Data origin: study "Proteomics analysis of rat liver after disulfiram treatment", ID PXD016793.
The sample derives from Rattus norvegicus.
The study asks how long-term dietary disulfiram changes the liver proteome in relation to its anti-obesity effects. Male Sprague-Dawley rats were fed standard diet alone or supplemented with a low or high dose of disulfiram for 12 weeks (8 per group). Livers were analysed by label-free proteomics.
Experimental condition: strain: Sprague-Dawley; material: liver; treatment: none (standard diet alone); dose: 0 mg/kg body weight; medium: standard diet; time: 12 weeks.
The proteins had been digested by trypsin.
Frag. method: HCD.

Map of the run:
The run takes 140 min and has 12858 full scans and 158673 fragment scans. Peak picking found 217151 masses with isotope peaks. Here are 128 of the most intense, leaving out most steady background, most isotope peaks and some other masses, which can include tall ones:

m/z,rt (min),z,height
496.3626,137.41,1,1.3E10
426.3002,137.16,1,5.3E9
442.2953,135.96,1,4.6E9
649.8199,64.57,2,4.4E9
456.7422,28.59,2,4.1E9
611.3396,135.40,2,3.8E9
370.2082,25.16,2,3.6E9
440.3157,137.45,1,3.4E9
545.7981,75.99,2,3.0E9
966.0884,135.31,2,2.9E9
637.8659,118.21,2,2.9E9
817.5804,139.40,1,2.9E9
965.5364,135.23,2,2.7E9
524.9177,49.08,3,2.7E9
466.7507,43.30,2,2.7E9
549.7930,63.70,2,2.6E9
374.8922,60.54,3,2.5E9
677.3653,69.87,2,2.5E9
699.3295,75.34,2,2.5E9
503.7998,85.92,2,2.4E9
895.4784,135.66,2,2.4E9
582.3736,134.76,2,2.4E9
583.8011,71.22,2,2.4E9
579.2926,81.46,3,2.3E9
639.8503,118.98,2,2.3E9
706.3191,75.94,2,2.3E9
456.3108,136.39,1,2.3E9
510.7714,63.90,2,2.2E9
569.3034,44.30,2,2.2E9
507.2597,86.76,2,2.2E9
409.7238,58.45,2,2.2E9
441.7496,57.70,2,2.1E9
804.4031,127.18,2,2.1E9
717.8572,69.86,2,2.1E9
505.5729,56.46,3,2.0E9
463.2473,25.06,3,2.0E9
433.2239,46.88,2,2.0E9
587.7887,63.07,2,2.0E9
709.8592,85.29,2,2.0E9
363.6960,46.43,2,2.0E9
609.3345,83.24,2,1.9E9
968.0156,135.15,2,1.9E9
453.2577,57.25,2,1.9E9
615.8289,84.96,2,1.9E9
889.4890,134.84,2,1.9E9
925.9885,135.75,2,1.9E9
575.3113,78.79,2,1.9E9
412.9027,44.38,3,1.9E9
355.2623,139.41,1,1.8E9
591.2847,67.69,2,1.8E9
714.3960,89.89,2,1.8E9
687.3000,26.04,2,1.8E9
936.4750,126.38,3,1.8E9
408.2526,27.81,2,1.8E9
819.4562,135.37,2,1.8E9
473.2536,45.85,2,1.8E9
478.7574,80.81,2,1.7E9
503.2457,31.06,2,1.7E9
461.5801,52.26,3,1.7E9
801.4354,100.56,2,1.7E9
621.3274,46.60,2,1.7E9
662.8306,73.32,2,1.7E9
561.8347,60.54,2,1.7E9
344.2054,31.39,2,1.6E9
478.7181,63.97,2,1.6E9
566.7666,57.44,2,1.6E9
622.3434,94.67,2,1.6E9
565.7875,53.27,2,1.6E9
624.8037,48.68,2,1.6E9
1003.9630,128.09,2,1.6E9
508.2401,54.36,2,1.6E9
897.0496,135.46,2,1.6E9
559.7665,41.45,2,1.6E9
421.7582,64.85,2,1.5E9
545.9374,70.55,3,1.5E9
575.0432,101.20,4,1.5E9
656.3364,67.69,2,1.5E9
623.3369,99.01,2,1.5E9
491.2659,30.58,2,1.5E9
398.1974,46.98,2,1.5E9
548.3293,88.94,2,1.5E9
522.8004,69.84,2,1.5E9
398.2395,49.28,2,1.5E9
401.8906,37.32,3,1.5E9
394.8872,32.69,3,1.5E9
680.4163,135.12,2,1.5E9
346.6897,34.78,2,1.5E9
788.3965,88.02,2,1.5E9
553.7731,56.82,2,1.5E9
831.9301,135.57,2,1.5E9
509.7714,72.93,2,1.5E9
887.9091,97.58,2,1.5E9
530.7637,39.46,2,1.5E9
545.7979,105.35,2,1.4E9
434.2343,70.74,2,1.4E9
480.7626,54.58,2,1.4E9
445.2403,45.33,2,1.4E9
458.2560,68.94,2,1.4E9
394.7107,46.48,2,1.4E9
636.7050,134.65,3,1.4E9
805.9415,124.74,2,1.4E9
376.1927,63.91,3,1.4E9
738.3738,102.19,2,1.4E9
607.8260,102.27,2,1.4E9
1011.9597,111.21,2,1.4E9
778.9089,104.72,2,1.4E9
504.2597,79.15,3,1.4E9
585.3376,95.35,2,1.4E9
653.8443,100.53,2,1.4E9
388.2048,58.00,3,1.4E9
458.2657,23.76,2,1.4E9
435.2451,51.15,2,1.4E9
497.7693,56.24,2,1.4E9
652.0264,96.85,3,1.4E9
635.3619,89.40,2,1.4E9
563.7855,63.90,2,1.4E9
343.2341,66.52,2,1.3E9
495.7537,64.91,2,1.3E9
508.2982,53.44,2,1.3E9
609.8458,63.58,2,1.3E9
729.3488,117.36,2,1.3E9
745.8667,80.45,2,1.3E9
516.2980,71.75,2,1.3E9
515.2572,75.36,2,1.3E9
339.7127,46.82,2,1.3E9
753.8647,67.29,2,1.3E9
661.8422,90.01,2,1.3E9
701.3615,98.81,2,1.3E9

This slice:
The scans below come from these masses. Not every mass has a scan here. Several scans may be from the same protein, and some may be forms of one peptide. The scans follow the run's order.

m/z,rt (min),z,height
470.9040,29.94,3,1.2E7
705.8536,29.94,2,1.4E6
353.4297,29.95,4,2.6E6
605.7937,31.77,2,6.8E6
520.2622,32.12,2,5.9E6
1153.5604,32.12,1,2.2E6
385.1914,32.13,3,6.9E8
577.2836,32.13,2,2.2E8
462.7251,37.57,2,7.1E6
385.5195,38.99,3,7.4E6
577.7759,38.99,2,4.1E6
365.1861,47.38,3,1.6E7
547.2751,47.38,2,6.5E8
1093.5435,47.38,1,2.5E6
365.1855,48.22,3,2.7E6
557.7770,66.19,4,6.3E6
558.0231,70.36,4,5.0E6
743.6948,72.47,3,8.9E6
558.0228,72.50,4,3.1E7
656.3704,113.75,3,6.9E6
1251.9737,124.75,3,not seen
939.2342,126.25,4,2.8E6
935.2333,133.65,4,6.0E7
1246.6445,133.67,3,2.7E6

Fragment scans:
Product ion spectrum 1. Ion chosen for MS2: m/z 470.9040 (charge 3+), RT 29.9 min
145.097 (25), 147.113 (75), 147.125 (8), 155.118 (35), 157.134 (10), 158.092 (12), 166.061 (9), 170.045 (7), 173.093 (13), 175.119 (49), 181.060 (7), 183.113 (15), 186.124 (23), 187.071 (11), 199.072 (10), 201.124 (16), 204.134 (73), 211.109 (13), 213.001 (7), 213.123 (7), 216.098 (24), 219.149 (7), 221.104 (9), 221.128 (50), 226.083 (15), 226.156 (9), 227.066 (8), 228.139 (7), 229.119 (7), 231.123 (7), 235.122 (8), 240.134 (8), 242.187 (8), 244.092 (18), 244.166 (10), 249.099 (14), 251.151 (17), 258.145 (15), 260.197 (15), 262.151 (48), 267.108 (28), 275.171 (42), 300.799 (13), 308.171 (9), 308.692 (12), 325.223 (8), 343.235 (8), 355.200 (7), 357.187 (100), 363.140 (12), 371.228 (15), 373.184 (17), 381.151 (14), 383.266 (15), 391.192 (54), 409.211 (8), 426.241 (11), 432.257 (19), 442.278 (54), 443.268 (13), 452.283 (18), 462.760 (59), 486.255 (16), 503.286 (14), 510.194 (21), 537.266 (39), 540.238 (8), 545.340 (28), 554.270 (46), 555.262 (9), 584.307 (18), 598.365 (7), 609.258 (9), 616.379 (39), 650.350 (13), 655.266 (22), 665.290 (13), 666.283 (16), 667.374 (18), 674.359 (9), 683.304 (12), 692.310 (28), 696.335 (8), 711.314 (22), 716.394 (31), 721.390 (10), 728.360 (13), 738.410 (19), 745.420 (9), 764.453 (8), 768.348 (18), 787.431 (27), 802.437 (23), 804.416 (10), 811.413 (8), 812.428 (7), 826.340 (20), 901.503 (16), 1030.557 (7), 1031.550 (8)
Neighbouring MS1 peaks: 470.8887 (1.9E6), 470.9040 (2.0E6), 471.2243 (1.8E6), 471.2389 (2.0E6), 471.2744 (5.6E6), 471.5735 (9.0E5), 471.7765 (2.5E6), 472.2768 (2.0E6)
Fragment matches:
147.113,y1
432.257,y3
545.340,y4
616.379,y5
308.692,y5++
745.420,y6
802.437,y7
901.503,y8
1030.557,y9
584.307,y10++
244.092,b2
381.151,b3
510.194,b4
609.258,b5
666.283,b6
258.145,y2-H2O
598.365,y5-H2O
226.083,b2-H2O
227.066,b2-NH3
363.140,b3-H2O
216.098,a2
Leading candidate: NEHEVGEAIREK
Certainty: 99%
Next best: nothing close

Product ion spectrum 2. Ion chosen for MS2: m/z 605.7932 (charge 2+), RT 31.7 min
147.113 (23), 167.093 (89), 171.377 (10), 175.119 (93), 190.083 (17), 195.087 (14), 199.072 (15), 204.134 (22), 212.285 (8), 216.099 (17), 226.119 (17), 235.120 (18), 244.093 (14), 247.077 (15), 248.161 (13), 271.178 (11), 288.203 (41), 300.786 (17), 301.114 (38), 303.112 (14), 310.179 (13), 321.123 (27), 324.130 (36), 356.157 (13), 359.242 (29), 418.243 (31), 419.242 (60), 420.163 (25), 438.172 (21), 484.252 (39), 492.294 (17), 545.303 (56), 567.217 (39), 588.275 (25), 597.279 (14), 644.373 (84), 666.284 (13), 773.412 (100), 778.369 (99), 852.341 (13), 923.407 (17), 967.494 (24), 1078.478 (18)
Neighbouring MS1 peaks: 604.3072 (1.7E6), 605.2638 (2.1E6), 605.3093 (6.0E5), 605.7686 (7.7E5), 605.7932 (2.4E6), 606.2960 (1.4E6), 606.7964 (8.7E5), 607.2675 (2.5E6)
Relative to scan 1, the neutral mass is about 200.12 Da lighter. Shared peaks include scan 1's b2. Moved by the same mass, divided by the ion's charge: scan 1's y6 to 545.303 (y5 here), y10++ to 484.252 (y8++ here).
Fragment matches:
175.119,y1
288.203,y2
359.242,y3
545.303,y5
644.373,y6
773.412,y7
967.494,y8
484.252,y8++
244.093,b2
438.172,b3
567.217,b4
666.284,b5
852.341,b7
271.178,y2-NH3
420.163,b3-H2O
216.099,a2
597.279,p-NH3++
324.130,internal-EH(+57.02)
Leading candidate: NEH(+57.02)EVGEAIR
Certainty: 75%
Next best: something unlisted (25%)

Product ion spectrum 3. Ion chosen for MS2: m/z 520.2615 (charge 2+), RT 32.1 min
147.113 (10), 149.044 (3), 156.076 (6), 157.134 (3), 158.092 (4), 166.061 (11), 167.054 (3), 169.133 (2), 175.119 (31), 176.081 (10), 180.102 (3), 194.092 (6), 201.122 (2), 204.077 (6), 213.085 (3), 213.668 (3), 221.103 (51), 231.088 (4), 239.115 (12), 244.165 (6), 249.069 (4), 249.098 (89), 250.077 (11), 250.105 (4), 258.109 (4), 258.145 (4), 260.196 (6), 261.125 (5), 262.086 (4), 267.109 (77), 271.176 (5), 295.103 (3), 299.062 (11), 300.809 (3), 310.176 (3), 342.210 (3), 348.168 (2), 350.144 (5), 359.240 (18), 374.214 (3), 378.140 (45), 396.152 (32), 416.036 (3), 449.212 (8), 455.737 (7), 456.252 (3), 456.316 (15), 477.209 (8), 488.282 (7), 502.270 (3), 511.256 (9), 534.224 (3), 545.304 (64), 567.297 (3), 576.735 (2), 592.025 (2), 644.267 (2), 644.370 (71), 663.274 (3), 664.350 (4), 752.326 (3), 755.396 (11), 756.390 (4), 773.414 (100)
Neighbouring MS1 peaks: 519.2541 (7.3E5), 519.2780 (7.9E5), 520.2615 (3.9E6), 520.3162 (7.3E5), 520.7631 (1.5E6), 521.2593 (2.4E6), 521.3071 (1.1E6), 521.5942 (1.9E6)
Fragment matches:
175.119,y1
359.240,y3
488.282,y4
545.304,y5
644.370,y6
773.414,y7
455.737,y8++
267.109,b2
396.152,b3
752.326,b7
158.092,y1-NH3
271.176,y2-NH3
342.210,y3-NH3
755.396,y7-H2O
756.390,y7-NH3
249.098,b2-H2O
378.140,b3-H2O
477.209,b4-H2O
663.274,b6-H2O
239.115,a2
511.256,p-H2O++
258.109,internal-GEA
Leading candidate: EHEVGEAIR
Certainty: 99%
Next best: nothing close

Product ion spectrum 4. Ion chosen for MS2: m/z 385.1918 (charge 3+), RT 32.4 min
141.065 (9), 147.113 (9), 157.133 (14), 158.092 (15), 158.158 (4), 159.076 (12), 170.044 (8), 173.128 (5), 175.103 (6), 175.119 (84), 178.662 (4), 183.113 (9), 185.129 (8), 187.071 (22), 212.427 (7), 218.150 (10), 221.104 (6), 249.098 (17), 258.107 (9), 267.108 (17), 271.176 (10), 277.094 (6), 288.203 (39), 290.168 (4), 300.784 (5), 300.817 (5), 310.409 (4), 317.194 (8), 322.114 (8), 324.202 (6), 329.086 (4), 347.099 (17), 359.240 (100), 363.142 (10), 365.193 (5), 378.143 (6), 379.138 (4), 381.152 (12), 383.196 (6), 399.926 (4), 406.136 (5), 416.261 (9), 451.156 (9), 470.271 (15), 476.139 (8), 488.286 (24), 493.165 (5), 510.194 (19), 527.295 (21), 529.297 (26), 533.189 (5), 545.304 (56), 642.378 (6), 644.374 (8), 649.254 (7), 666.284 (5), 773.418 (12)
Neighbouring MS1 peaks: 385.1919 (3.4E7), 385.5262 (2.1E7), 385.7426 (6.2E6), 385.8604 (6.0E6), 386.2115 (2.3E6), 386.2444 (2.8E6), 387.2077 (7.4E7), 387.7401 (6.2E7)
Relative to scan 3, the neutral mass is about 114.05 Da heavier. The two peak together, so the shorter may have broken off the longer in the ion source. Shared peaks include scan 3's y1, y3, y4, y5, y6 and y7. Shifted by that mass: scan 3's b2 to 381.152 (b3 here), b3 to 510.194 (b4 here).
Fragment matches:
175.119,y1
288.203,y2
359.240,y3
488.286,y4
545.304,y5
644.374,y6
773.418,y7
381.152,b3
510.194,b4
666.284,b6
158.092,y1-NH3
271.176,y2-NH3
470.271,y4-H2O
527.295,y5-H2O
363.142,b3-H2O
493.165,b4-NH3
649.254,b6-NH3
157.133,internal-AI-CO
159.076,internal-GE-CO
185.129,internal-AI
187.071,internal-GE
249.098,internal-EH-H2O
258.107,internal-GEA
267.108,internal-EH
Leading candidate: NEHEVGEAIR
Certainty: 99%
Next best: nothing close

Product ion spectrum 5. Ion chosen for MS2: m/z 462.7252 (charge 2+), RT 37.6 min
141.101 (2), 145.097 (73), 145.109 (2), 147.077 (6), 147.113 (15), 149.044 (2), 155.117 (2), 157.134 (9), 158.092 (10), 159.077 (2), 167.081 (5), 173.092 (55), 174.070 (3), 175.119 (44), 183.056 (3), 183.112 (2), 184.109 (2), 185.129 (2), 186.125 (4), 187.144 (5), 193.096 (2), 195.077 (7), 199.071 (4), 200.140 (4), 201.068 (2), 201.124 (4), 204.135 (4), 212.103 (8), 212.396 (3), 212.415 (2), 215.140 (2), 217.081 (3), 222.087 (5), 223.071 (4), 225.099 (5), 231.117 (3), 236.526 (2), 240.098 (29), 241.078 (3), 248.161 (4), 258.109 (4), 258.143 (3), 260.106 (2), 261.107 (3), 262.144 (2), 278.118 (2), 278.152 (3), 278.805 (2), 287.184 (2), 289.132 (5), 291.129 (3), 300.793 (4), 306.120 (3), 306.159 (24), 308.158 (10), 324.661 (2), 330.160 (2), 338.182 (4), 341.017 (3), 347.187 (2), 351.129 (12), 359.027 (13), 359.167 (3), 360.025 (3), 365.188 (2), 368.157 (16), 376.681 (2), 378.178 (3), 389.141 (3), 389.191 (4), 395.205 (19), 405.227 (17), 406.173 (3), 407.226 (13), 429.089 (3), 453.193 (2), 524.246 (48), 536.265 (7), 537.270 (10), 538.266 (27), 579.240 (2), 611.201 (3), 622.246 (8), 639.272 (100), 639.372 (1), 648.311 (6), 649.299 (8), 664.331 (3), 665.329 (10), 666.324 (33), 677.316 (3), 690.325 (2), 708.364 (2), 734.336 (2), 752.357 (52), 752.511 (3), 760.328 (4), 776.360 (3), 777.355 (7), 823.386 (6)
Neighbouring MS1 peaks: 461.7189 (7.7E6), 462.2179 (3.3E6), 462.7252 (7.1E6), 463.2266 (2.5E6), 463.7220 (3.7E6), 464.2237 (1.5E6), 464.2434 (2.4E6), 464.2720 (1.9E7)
Fragment matches:
175.119,y1
338.182,y2
395.205,y3
524.246,y4
639.272,y5
752.357,y6
376.681,y6++
823.386,y7
173.092,b2
158.092,y1-NH3
378.178,y3-NH3
622.246,y5-NH3
145.097,a2
157.134,internal-AI-CO
185.129,internal-AI
Leading candidate: TAIDEGYR
Certainty: 99%
Next best: nothing close

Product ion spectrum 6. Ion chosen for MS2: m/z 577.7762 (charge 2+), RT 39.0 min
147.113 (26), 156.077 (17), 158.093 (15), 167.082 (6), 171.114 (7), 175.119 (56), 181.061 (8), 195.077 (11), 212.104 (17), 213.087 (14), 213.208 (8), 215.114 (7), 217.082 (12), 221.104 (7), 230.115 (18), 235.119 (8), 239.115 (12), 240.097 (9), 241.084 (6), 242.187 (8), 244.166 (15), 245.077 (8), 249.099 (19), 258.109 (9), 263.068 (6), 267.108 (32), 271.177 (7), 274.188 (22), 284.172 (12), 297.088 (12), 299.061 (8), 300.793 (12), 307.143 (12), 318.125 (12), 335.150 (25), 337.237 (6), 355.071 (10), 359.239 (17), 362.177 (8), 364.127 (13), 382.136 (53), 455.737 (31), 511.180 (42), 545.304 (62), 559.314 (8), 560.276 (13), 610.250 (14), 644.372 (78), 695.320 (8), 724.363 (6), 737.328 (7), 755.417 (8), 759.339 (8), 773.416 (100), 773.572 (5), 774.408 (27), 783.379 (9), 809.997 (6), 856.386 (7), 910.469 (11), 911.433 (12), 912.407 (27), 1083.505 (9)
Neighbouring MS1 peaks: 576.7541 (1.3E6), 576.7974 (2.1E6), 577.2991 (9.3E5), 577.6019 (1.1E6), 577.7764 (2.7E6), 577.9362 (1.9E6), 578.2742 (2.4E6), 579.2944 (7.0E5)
Relative to scan 4, this peptide measures about 0.98 Da heavier. Recurring here: that scan's y1, y3, y5, y6 and y7. Shifted by that mass: scan 4's b3 to 382.136, b4 to 511.180.
Fragment matches:
175.119,y1
359.239,y3
545.304,y5
644.372,y6
773.416,y7
910.469,y8
455.737,y8++
245.077,b2
382.136,b3
511.180,b4
610.250,b5
158.093,y1-NH3
271.177,y2-NH3
364.127,b3-H2O
217.082,a2
239.115,internal-EH-CO
240.097,internal-GEA-H2O
249.099,internal-EH-H2O
258.109,internal-GEA
267.108,internal-EH
Leading candidate: N(+0.98)EHEVGEAIR
Certainty: 98%
Next best: nothing close

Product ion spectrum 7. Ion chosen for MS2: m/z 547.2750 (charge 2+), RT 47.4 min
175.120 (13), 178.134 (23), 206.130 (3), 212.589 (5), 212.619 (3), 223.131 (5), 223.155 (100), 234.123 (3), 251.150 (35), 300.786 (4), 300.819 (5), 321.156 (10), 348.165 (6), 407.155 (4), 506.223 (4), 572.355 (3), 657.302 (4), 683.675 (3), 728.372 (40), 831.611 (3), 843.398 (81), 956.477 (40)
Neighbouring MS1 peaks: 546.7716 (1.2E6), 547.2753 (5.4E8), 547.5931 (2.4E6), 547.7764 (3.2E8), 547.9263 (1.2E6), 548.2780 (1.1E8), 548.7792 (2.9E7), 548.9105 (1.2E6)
Fragment matches:
175.120,y1
728.372,y6
843.398,y7
956.477,y8
251.150,b2
657.302,b6
321.156,y2-NH3
348.165,b3-H2O
223.155,a2
407.155,internal-DGAY
Leading candidate: HIDGAYVYR
Certainty: 99%
Next best: nothing close

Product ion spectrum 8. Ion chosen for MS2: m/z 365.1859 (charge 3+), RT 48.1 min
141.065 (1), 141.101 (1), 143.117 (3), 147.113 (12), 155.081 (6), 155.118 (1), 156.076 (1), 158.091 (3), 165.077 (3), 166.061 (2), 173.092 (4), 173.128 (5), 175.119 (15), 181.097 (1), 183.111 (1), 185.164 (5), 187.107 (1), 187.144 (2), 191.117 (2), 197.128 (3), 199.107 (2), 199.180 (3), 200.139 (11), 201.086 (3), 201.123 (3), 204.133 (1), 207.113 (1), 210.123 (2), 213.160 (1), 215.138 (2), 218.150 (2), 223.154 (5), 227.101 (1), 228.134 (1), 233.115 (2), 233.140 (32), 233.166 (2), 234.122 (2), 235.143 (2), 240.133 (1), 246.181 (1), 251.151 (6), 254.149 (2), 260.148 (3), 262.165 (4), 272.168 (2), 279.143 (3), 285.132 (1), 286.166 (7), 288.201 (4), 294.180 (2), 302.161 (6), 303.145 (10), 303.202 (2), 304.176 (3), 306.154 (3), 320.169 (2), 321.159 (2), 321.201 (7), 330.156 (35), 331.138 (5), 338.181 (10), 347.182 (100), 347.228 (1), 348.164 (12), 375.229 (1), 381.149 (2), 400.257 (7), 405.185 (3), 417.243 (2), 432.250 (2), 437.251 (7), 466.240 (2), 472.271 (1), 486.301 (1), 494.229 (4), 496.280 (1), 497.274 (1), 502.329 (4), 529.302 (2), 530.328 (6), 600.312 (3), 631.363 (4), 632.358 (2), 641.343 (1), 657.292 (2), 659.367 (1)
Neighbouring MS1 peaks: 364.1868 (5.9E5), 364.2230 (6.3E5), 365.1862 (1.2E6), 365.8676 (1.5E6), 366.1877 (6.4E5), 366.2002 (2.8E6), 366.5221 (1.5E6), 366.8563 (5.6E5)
Same neutral mass as scan 7, in a different charge state. Shared peaks include that scan's b2, b6 and y1.
Fragment matches:
175.119,y1
338.181,y2
437.251,y3
600.312,y4
251.151,b2
494.229,b5
657.292,b6
158.091,y1-NH3
320.169,y2-H2O
321.159,y2-NH3
233.140,b2-H2O
348.164,b3-H2O
405.185,b4-H2O
223.154,a2
466.240,a5
Leading candidate: HIDGAYVYR
Certainty: 99%
Next best: nothing close

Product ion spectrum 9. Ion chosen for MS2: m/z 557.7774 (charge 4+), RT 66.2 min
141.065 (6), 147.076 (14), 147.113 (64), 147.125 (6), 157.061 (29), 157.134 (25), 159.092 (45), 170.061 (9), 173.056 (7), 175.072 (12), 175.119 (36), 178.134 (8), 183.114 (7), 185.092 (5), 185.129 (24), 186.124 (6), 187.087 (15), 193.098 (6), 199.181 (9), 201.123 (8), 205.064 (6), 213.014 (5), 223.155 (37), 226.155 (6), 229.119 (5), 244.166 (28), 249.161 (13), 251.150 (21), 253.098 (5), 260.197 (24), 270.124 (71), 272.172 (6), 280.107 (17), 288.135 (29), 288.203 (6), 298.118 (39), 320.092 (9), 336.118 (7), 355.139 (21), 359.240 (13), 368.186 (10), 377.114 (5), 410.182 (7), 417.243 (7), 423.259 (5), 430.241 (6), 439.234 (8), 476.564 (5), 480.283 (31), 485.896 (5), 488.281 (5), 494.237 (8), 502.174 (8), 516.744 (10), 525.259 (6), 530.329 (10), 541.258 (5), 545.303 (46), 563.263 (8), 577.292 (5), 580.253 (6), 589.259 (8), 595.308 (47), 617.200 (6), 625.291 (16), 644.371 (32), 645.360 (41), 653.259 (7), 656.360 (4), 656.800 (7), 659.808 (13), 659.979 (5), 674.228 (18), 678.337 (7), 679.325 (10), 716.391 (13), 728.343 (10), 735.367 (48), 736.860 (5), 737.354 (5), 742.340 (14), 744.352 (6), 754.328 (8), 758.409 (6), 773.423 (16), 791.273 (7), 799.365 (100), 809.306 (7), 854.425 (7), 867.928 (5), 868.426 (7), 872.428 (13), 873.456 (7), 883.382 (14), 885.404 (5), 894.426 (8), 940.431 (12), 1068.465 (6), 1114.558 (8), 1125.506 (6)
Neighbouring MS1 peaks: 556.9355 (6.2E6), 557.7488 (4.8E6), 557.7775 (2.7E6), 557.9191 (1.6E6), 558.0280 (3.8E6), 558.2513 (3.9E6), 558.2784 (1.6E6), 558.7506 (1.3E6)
Compared with scan 4, this peptide measures about 1074.53 Da heavier. Recurring here: that scan's y1, y2, y3, y4, y5, y6 and y7.
Fragment matches:
175.119,y1
288.203,y2
359.240,y3
488.281,y4
545.303,y5
644.371,y6
773.423,y7
577.292,y10++
736.860,y12++
867.928,y14++
659.979,y17+++
251.150,b2
494.237,b5
659.808,b11++
728.343,b12++
485.896,b12+++
223.155,a2
868.426,y14++ M+1
Leading candidate: HIDGAYVYRNEHEVGEAIR
Certainty: 99%
Next best: nothing close

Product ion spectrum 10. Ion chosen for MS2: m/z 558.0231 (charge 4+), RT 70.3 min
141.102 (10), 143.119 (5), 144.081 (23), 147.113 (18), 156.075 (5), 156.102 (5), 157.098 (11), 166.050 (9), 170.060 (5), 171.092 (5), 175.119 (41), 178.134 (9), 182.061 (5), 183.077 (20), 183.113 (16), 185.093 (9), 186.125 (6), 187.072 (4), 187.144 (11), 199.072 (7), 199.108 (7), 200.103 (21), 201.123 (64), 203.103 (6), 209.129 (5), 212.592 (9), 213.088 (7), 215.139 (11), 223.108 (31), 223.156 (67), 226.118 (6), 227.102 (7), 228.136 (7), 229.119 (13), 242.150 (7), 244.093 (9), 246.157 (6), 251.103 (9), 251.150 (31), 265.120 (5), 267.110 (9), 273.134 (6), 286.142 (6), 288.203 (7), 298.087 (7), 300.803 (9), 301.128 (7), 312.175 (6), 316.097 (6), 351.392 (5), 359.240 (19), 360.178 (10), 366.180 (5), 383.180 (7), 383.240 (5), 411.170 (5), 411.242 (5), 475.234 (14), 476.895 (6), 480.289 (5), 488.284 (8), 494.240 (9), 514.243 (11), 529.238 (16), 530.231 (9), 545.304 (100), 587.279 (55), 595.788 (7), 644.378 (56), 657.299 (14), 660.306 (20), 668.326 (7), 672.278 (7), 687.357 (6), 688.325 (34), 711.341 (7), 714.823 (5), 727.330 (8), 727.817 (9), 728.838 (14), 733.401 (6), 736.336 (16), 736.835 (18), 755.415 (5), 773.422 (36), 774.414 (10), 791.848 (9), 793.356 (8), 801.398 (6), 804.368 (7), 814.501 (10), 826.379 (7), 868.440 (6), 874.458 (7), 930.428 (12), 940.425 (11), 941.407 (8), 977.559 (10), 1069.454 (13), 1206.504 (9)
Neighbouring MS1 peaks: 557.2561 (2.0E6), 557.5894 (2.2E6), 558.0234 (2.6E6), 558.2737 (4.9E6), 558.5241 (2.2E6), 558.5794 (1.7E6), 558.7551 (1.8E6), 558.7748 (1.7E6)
Against scan 9, the neutral mass is about 0.98 Da heavier. The peaks in common include that scan's b5, y1, y2, y3, y4, y5, y6 and y7. Shifted by that mass, divided by the ion's charge: that scan's b11++ to 660.306, b12++ to 728.838.
Fragment matches:
175.119,y1
288.203,y2
359.240,y3
488.284,y4
545.304,y5
644.378,y6
773.422,y7
868.440,y14++
251.150,b2
366.180,b3
494.240,b5
657.299,b6
595.788,b10++
660.306,b11++
728.838,b12++
793.356,b13++
529.238,b13+++
755.415,y7-H2O
587.279,b10-NH3++
223.156,a2
244.093,internal-DGA
286.142,internal-IDG
Leading candidate: HIDGAYVYRN(+0.98)EHEVGEAIR
Certainty: 95%
Next best: nothing close

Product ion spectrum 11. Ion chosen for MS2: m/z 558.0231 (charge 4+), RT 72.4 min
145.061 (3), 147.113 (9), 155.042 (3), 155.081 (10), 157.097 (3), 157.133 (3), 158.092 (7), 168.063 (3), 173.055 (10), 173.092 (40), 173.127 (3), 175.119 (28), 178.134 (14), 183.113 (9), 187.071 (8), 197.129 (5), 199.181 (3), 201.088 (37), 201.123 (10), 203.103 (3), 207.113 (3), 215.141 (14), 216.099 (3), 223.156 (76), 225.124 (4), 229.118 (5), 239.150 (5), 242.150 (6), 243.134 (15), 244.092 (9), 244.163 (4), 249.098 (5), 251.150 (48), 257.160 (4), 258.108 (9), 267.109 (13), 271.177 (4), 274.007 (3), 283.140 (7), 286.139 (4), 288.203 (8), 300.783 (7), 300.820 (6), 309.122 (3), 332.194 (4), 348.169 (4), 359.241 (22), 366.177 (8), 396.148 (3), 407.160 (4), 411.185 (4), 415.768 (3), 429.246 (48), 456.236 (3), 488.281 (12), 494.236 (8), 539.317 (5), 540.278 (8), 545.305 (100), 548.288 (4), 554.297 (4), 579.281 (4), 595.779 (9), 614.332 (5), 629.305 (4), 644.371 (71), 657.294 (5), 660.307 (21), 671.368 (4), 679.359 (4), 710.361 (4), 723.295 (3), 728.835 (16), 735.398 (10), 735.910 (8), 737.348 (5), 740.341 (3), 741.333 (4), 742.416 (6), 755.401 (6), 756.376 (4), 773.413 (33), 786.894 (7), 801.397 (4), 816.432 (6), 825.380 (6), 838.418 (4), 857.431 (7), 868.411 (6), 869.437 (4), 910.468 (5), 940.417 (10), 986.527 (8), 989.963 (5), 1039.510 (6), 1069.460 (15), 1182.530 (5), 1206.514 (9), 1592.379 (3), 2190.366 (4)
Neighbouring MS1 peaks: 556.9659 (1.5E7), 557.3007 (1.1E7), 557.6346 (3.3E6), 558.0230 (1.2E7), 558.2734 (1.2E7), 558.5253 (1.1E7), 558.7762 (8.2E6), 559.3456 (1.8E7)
The same precursor as scan 10, but 2 min later. Recurring here: scan 10's b12++, y1, y2, y3, y4, y5, y6 and y7.
Fragment matches:
175.119,y1
288.203,y2
359.241,y3
488.281,y4
545.305,y5
644.371,y6
773.413,y7
910.468,y8
1039.510,y9
737.348,y12++
786.894,y13++
868.411,y14++
579.281,y14+++
989.963,y17++
251.150,b2
366.177,b3
494.236,b5
657.294,b6
756.376,b7
595.779,b10++
660.307,b11++
728.835,b12++
158.092,y1-NH3
271.177,y2-NH3
755.401,y7-H2O
348.169,b3-H2O
223.156,a2
629.305,a6
145.061,internal-DG-CO
157.097,internal-VG
173.055,internal-DG
173.092,internal-EA-CO
187.071,internal-GE
201.088,internal-EA
201.123,internal-ID-CO
229.118,internal-ID
244.092,internal-DGA
249.098,internal-EH-H2O
258.108,internal-GEA
267.109,internal-EH
286.139,internal-IDG
396.148,internal-EHE
Leading candidate: HIDGAYVYRN(+0.98)EHEVGEAIR
Certainty: 98%
Next best: nothing close

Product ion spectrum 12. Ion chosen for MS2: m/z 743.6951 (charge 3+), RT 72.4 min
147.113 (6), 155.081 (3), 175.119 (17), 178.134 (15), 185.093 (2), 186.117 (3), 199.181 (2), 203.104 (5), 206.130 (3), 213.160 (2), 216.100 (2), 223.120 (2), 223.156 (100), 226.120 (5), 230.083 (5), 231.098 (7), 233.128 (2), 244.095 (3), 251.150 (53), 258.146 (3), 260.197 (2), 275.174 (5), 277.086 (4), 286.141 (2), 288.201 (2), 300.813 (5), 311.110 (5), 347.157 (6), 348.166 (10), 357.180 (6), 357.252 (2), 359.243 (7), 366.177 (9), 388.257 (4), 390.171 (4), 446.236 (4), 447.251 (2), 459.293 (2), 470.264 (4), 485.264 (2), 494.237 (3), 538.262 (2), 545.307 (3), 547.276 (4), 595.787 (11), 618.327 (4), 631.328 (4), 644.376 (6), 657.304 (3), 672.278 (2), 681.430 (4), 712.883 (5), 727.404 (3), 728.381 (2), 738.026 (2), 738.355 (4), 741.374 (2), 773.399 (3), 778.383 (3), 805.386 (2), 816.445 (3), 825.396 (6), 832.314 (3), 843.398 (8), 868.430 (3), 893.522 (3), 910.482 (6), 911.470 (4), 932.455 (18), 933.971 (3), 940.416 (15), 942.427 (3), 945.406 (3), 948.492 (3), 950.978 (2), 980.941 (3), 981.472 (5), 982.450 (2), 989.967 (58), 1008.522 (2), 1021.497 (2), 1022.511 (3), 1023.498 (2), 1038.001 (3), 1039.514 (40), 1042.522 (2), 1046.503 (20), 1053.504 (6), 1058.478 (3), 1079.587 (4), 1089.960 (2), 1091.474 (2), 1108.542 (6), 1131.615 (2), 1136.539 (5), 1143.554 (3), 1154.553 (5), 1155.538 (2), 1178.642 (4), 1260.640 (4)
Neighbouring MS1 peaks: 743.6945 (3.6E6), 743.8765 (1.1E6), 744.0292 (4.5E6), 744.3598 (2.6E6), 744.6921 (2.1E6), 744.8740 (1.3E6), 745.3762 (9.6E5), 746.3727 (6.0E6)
Same neutral mass as scan 10, at another charge, but 2 min later. The peaks in common include that scan's b6, b10++, y1, y2, y3, y5, y6 and y14++.
Fragment matches:
175.119,y1
288.201,y2
359.243,y3
545.307,y5
644.376,y6
910.482,y8
1039.514,y9
1154.553,y10
868.430,y14++
932.455,y16++
989.967,y17++
1046.503,y18++
251.150,b2
366.177,b3
494.237,b5
657.304,b6
538.262,b9++
595.787,b10++
470.264,y4-H2O
1021.497,y9-H2O
1136.539,y10-H2O
778.383,y13-NH3++
981.472,y17-NH3++
1038.001,y18-NH3++
348.166,b3-H2O
738.355,b7-H2O
223.156,a2
738.026,p-NH3+++
244.095,internal-DGA
286.141,internal-IDG
357.180,internal-IDGA
Leading candidate: HIDGAYVYRN(+0.98)EHEVGEAIR
Certainty: 98%
Next best: nothing close

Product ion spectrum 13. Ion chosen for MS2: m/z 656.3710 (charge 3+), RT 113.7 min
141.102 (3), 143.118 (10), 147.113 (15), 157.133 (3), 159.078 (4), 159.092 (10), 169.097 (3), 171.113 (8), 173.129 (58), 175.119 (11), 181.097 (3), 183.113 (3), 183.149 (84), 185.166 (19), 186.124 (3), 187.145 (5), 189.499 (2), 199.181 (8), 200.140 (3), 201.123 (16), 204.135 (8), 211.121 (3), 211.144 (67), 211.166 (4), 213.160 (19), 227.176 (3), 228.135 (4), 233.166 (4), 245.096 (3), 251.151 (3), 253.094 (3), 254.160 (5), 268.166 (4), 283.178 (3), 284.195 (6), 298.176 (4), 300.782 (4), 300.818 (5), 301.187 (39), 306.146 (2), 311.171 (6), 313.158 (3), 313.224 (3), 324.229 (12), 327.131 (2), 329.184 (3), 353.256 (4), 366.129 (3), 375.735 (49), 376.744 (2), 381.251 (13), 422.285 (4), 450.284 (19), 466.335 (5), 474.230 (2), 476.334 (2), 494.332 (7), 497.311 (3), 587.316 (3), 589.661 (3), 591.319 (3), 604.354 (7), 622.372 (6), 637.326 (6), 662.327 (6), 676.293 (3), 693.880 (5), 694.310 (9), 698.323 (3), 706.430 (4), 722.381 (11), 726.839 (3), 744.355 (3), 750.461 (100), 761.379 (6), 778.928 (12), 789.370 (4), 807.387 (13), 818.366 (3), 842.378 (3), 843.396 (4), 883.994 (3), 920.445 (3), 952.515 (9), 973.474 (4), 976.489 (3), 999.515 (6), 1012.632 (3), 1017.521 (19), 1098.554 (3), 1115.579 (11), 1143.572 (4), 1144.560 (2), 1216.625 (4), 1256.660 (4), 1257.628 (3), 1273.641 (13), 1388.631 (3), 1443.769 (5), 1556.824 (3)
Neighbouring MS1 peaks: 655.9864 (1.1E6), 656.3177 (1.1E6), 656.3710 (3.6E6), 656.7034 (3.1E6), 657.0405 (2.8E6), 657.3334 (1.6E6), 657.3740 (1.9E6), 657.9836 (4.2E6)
Fragment matches:
147.113,y1
204.135,y2
301.187,y3
497.311,y5
750.461,y7
375.735,y7++
952.515,y9
1115.579,y10
1216.625,y11
1273.641,y12
637.326,y12++
693.880,y13++
1443.769,y14
722.381,y14++
1556.824,y15
778.928,y15++
883.994,y17++
589.661,y17+++
201.123,b2
298.176,b3
186.124,y2-H2O
283.178,y3-H2O
1098.554,y10-NH3
183.113,b2-H2O
173.129,a2
143.118,internal-IG-CO
159.078,internal-GT
171.113,internal-IG
183.149,internal-IP-CO
199.181,internal-II-CO
211.144,internal-IP
227.176,internal-II
228.135,internal-GLG
254.160,internal-PR
284.195,internal-IIG
324.229,internal-IPI
329.184,internal-GLGT
366.129,internal-YSD
381.251,internal-PIIG
450.284,internal-PRPV
494.332,internal-PIIGL
604.354,internal-PRPVPG
Leading candidate: SIPIIGLGTYSDPRPVPGK
Certainty: 99%
Next best: nothing close

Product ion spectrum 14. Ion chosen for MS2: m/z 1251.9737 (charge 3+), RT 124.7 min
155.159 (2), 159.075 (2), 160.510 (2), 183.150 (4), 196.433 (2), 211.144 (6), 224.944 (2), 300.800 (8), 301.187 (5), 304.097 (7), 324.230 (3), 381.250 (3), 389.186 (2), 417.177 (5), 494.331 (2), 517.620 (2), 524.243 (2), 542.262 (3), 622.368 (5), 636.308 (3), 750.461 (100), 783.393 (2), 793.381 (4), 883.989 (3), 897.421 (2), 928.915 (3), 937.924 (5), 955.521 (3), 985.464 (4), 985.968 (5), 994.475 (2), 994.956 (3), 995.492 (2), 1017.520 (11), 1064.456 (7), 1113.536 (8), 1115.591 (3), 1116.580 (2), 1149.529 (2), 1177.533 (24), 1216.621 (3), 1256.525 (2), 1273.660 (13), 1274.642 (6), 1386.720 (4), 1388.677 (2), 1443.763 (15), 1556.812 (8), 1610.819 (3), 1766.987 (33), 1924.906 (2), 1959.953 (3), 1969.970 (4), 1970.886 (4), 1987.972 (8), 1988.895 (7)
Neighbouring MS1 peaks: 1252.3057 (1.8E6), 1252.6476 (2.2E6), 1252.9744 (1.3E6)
Relative to scan 13, this peptide measures about 1786.81 Da heavier. Recurring here: that scan's y3, y7, y10, y11, y12, y14 and y17++.
Fragment matches:
301.187,y3
750.461,y7
1115.591,y10
1216.621,y11
1273.660,y12
1386.720,y13
1443.763,y14
1766.987,y17
883.989,y17++
304.097,b2
417.177,b3
1064.456,b9
1177.533,b10
937.924,b17++
994.475,b18++
1113.536,b10-CH4SO
928.915,b17-H2O++
1970.886,b18-NH3
985.464,b18-H2O++
985.968,b18-NH3++
389.186,a3
159.075,internal-GT
183.150,internal-IP-CO
211.144,internal-IP
324.230,internal-IPL
381.250,internal-PIIG
494.331,internal-PIIGL
Leading candidate: (+42.01)-M(+15.99)NLSTANHHIPLNDGNSIPIIGLGTYSDPRPVPGK
Certainty: 90%
Next best: nothing close

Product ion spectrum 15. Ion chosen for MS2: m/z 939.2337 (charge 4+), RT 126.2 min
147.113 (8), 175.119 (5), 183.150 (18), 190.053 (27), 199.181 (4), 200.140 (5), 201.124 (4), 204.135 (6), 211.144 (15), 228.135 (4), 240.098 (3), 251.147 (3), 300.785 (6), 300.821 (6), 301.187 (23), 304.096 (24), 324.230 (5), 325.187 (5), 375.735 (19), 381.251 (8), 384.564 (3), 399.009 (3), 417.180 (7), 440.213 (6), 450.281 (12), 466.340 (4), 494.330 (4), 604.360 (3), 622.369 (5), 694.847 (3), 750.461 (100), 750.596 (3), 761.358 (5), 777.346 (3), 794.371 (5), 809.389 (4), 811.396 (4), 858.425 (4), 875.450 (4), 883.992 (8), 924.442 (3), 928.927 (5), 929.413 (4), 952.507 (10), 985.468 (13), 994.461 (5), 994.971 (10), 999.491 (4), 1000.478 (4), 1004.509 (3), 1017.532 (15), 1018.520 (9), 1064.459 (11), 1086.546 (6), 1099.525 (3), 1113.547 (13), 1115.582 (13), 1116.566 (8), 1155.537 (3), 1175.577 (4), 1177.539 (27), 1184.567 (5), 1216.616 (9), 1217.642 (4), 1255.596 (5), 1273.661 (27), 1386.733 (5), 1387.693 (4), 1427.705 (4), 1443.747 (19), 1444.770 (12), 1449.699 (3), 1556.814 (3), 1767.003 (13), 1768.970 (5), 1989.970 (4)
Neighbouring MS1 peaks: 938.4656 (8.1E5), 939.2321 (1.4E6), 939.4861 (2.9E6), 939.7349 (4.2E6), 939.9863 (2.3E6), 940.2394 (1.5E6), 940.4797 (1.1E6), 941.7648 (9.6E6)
The same neutral mass as scan 14, at another charge. Recurring here: scan 14's y7, y10, y11, y12, y13, y14, y17 and y17++.
Fragment matches:
147.113,y1
204.135,y2
301.187,y3
750.461,y7
375.735,y7++
952.507,y9
1115.582,y10
1216.616,y11
1273.661,y12
1386.733,y13
1443.747,y14
1556.814,y15
1767.003,y17
883.992,y17++
190.053,b1
304.096,b2
417.180,b3
1064.459,b9
1177.539,b10
1387.693,b12
994.461,b18++
1099.525,b20++
1184.567,b22++
1086.546,b30+++
240.098,b2-CH4SO
440.213,b4-CH4SO
1113.547,b10-CH4SO
928.927,b17-H2O++
929.413,b17-NH3++
985.468,b18-H2O++
1175.577,b22-H2O++
183.150,internal-IP-CO
200.140,internal-NL-CO
201.124,internal-LS
211.144,internal-IP
228.135,internal-NL
251.147,internal-HI
324.230,internal-IPL
325.187,internal-PLN
381.251,internal-PIIG
450.281,internal-PRPV
494.330,internal-PIIGL
994.971,b18++ M+1
Leading candidate: (+42.01)-M(+15.99)NLSTANHHIPLNDGNSIPIIGLGTYSDPRPVPGK
Certainty: 99%
Next best: nothing close

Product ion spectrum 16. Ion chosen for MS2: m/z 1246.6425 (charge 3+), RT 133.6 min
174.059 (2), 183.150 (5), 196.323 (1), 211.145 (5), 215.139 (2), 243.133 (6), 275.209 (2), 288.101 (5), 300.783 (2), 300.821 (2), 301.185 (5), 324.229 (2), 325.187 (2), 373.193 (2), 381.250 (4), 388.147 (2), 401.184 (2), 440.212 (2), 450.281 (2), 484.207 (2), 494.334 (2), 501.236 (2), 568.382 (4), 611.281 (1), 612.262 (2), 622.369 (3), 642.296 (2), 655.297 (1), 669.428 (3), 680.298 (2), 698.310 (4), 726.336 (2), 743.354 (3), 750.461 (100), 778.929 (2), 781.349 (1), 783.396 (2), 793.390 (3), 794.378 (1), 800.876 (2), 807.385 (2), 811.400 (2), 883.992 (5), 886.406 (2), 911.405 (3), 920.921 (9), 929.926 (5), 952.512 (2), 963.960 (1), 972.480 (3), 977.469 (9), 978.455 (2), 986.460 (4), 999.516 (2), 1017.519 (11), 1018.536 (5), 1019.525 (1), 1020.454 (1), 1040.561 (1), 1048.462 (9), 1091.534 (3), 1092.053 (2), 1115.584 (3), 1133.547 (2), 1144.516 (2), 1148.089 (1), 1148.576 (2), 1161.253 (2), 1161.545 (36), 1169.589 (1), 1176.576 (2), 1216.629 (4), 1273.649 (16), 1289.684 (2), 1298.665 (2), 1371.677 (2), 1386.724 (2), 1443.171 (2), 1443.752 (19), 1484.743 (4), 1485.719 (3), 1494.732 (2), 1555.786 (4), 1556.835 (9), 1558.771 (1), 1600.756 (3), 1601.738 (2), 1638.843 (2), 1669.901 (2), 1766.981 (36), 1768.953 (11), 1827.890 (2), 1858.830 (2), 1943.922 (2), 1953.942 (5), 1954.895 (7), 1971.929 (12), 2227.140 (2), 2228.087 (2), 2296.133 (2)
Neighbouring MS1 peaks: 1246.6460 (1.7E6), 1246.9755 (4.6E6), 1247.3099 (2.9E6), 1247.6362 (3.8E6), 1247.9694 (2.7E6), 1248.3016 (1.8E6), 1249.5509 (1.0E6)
Relative to scan 14, this peptide measures about 15.99 Da lighter. Shared peaks include that scan's y7, y10, y11, y12, y13, y14, y17 and y17++. Shifted by that mass, divided by the ion's charge: that scan's b2 to 288.101, b3 to 401.184, b9 to 1048.462, b10 to 1161.545, b17++ to 929.926.
Fragment matches:
301.185,y3
750.461,y7
952.512,y9
1115.584,y10
1216.629,y11
1273.649,y12
1386.724,y13
1443.752,y14
1556.835,y15
778.929,y15++
1669.901,y16
1766.981,y17
883.992,y17++
174.059,b1
288.101,b2
401.184,b3
911.405,b8
1048.462,b9
1161.545,b10
1371.677,b12
1485.719,b13
743.354,b13++
1600.756,b14
800.876,b14++
886.406,b16++
1858.830,b17
929.926,b17++
1971.929,b18
986.460,b18++
1091.534,b20++
1148.089,b21++
1176.576,b22++
1494.732,b28++
642.296,b6-H2O
1144.516,b10-NH3
920.921,b17-H2O++
1953.942,b18-H2O
1954.895,b18-NH3
977.469,b18-H2O++
373.193,a3
1133.547,a10
1943.922,a18
183.150,internal-IP-CO
211.145,internal-IP
324.229,internal-IPL
325.187,internal-PLN
381.250,internal-PIIG
440.212,internal-PLND
450.281,internal-PRPV
494.334,internal-PIIGL
611.281,internal-PLNDGN
Leading candidate: (+42.01)-MNLSTANHHIPLNDGNSIPIIGLGTYSDPRPVPGK
Certainty: 99%
Next best: nothing close

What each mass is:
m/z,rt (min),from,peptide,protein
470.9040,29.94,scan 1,NEHEVGEAIREK,Akr1d1
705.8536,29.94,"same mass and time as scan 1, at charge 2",NEHEVGEAIREK,Akr1d1
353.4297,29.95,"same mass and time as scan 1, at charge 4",NEHEVGEAIREK,Akr1d1
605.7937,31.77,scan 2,NEH(+57.02)EVGEAIR (uncertain),"Akr1d1, if the peptide is right"
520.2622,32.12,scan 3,EHEVGEAIR,Akr1d1
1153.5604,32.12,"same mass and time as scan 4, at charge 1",NEHEVGEAIR,Akr1d1
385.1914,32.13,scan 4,NEHEVGEAIR,Akr1d1
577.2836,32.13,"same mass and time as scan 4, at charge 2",NEHEVGEAIR,Akr1d1
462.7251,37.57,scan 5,TAIDEGYR,Akr1d1
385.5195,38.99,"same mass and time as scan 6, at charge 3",N(+0.98)EHEVGEAIR,Akr1d1
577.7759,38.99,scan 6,N(+0.98)EHEVGEAIR,Akr1d1
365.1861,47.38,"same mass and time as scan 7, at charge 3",HIDGAYVYR,Akr1d1
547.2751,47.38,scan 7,HIDGAYVYR,Akr1d1
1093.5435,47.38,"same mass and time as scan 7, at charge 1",HIDGAYVYR,Akr1d1
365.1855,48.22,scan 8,HIDGAYVYR,Akr1d1
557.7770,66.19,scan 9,HIDGAYVYRNEHEVGEAIR,Akr1d1
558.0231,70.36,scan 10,HIDGAYVYRN(+0.98)EHEVGEAIR,Akr1d1
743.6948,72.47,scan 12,HIDGAYVYRN(+0.98)EHEVGEAIR,Akr1d1
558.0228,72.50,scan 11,HIDGAYVYRN(+0.98)EHEVGEAIR,Akr1d1
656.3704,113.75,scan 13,SIPIIGLGTYSDPRPVPGK,Akr1d1
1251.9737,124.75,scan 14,(+42.01)-M(+15.99)NLSTANHHIPLNDGNSIPIIGLGTYSDPRPVPGK,Akr1d1
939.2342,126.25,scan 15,(+42.01)-M(+15.99)NLSTANHHIPLNDGNSIPIIGLGTYSDPRPVPGK,Akr1d1
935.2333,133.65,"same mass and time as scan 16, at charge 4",(+42.01)-MNLSTANHHIPLNDGNSIPIIGLGTYSDPRPVPGK,Akr1d1
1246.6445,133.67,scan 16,(+42.01)-MNLSTANHHIPLNDGNSIPIIGLGTYSDPRPVPGK,Akr1d1

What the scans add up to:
- Scans 1, 3, 4, 5, 6, 7, 8, 9, 10, 11, 12, 13, 14, 15 and 16: 8 peptides of Aldo-keto reductase family 1 member D1 (Akr1d1, P31210). These scans cover residues 1-35 and 42-70 of its 326 residues. Scan 2 may belong here too.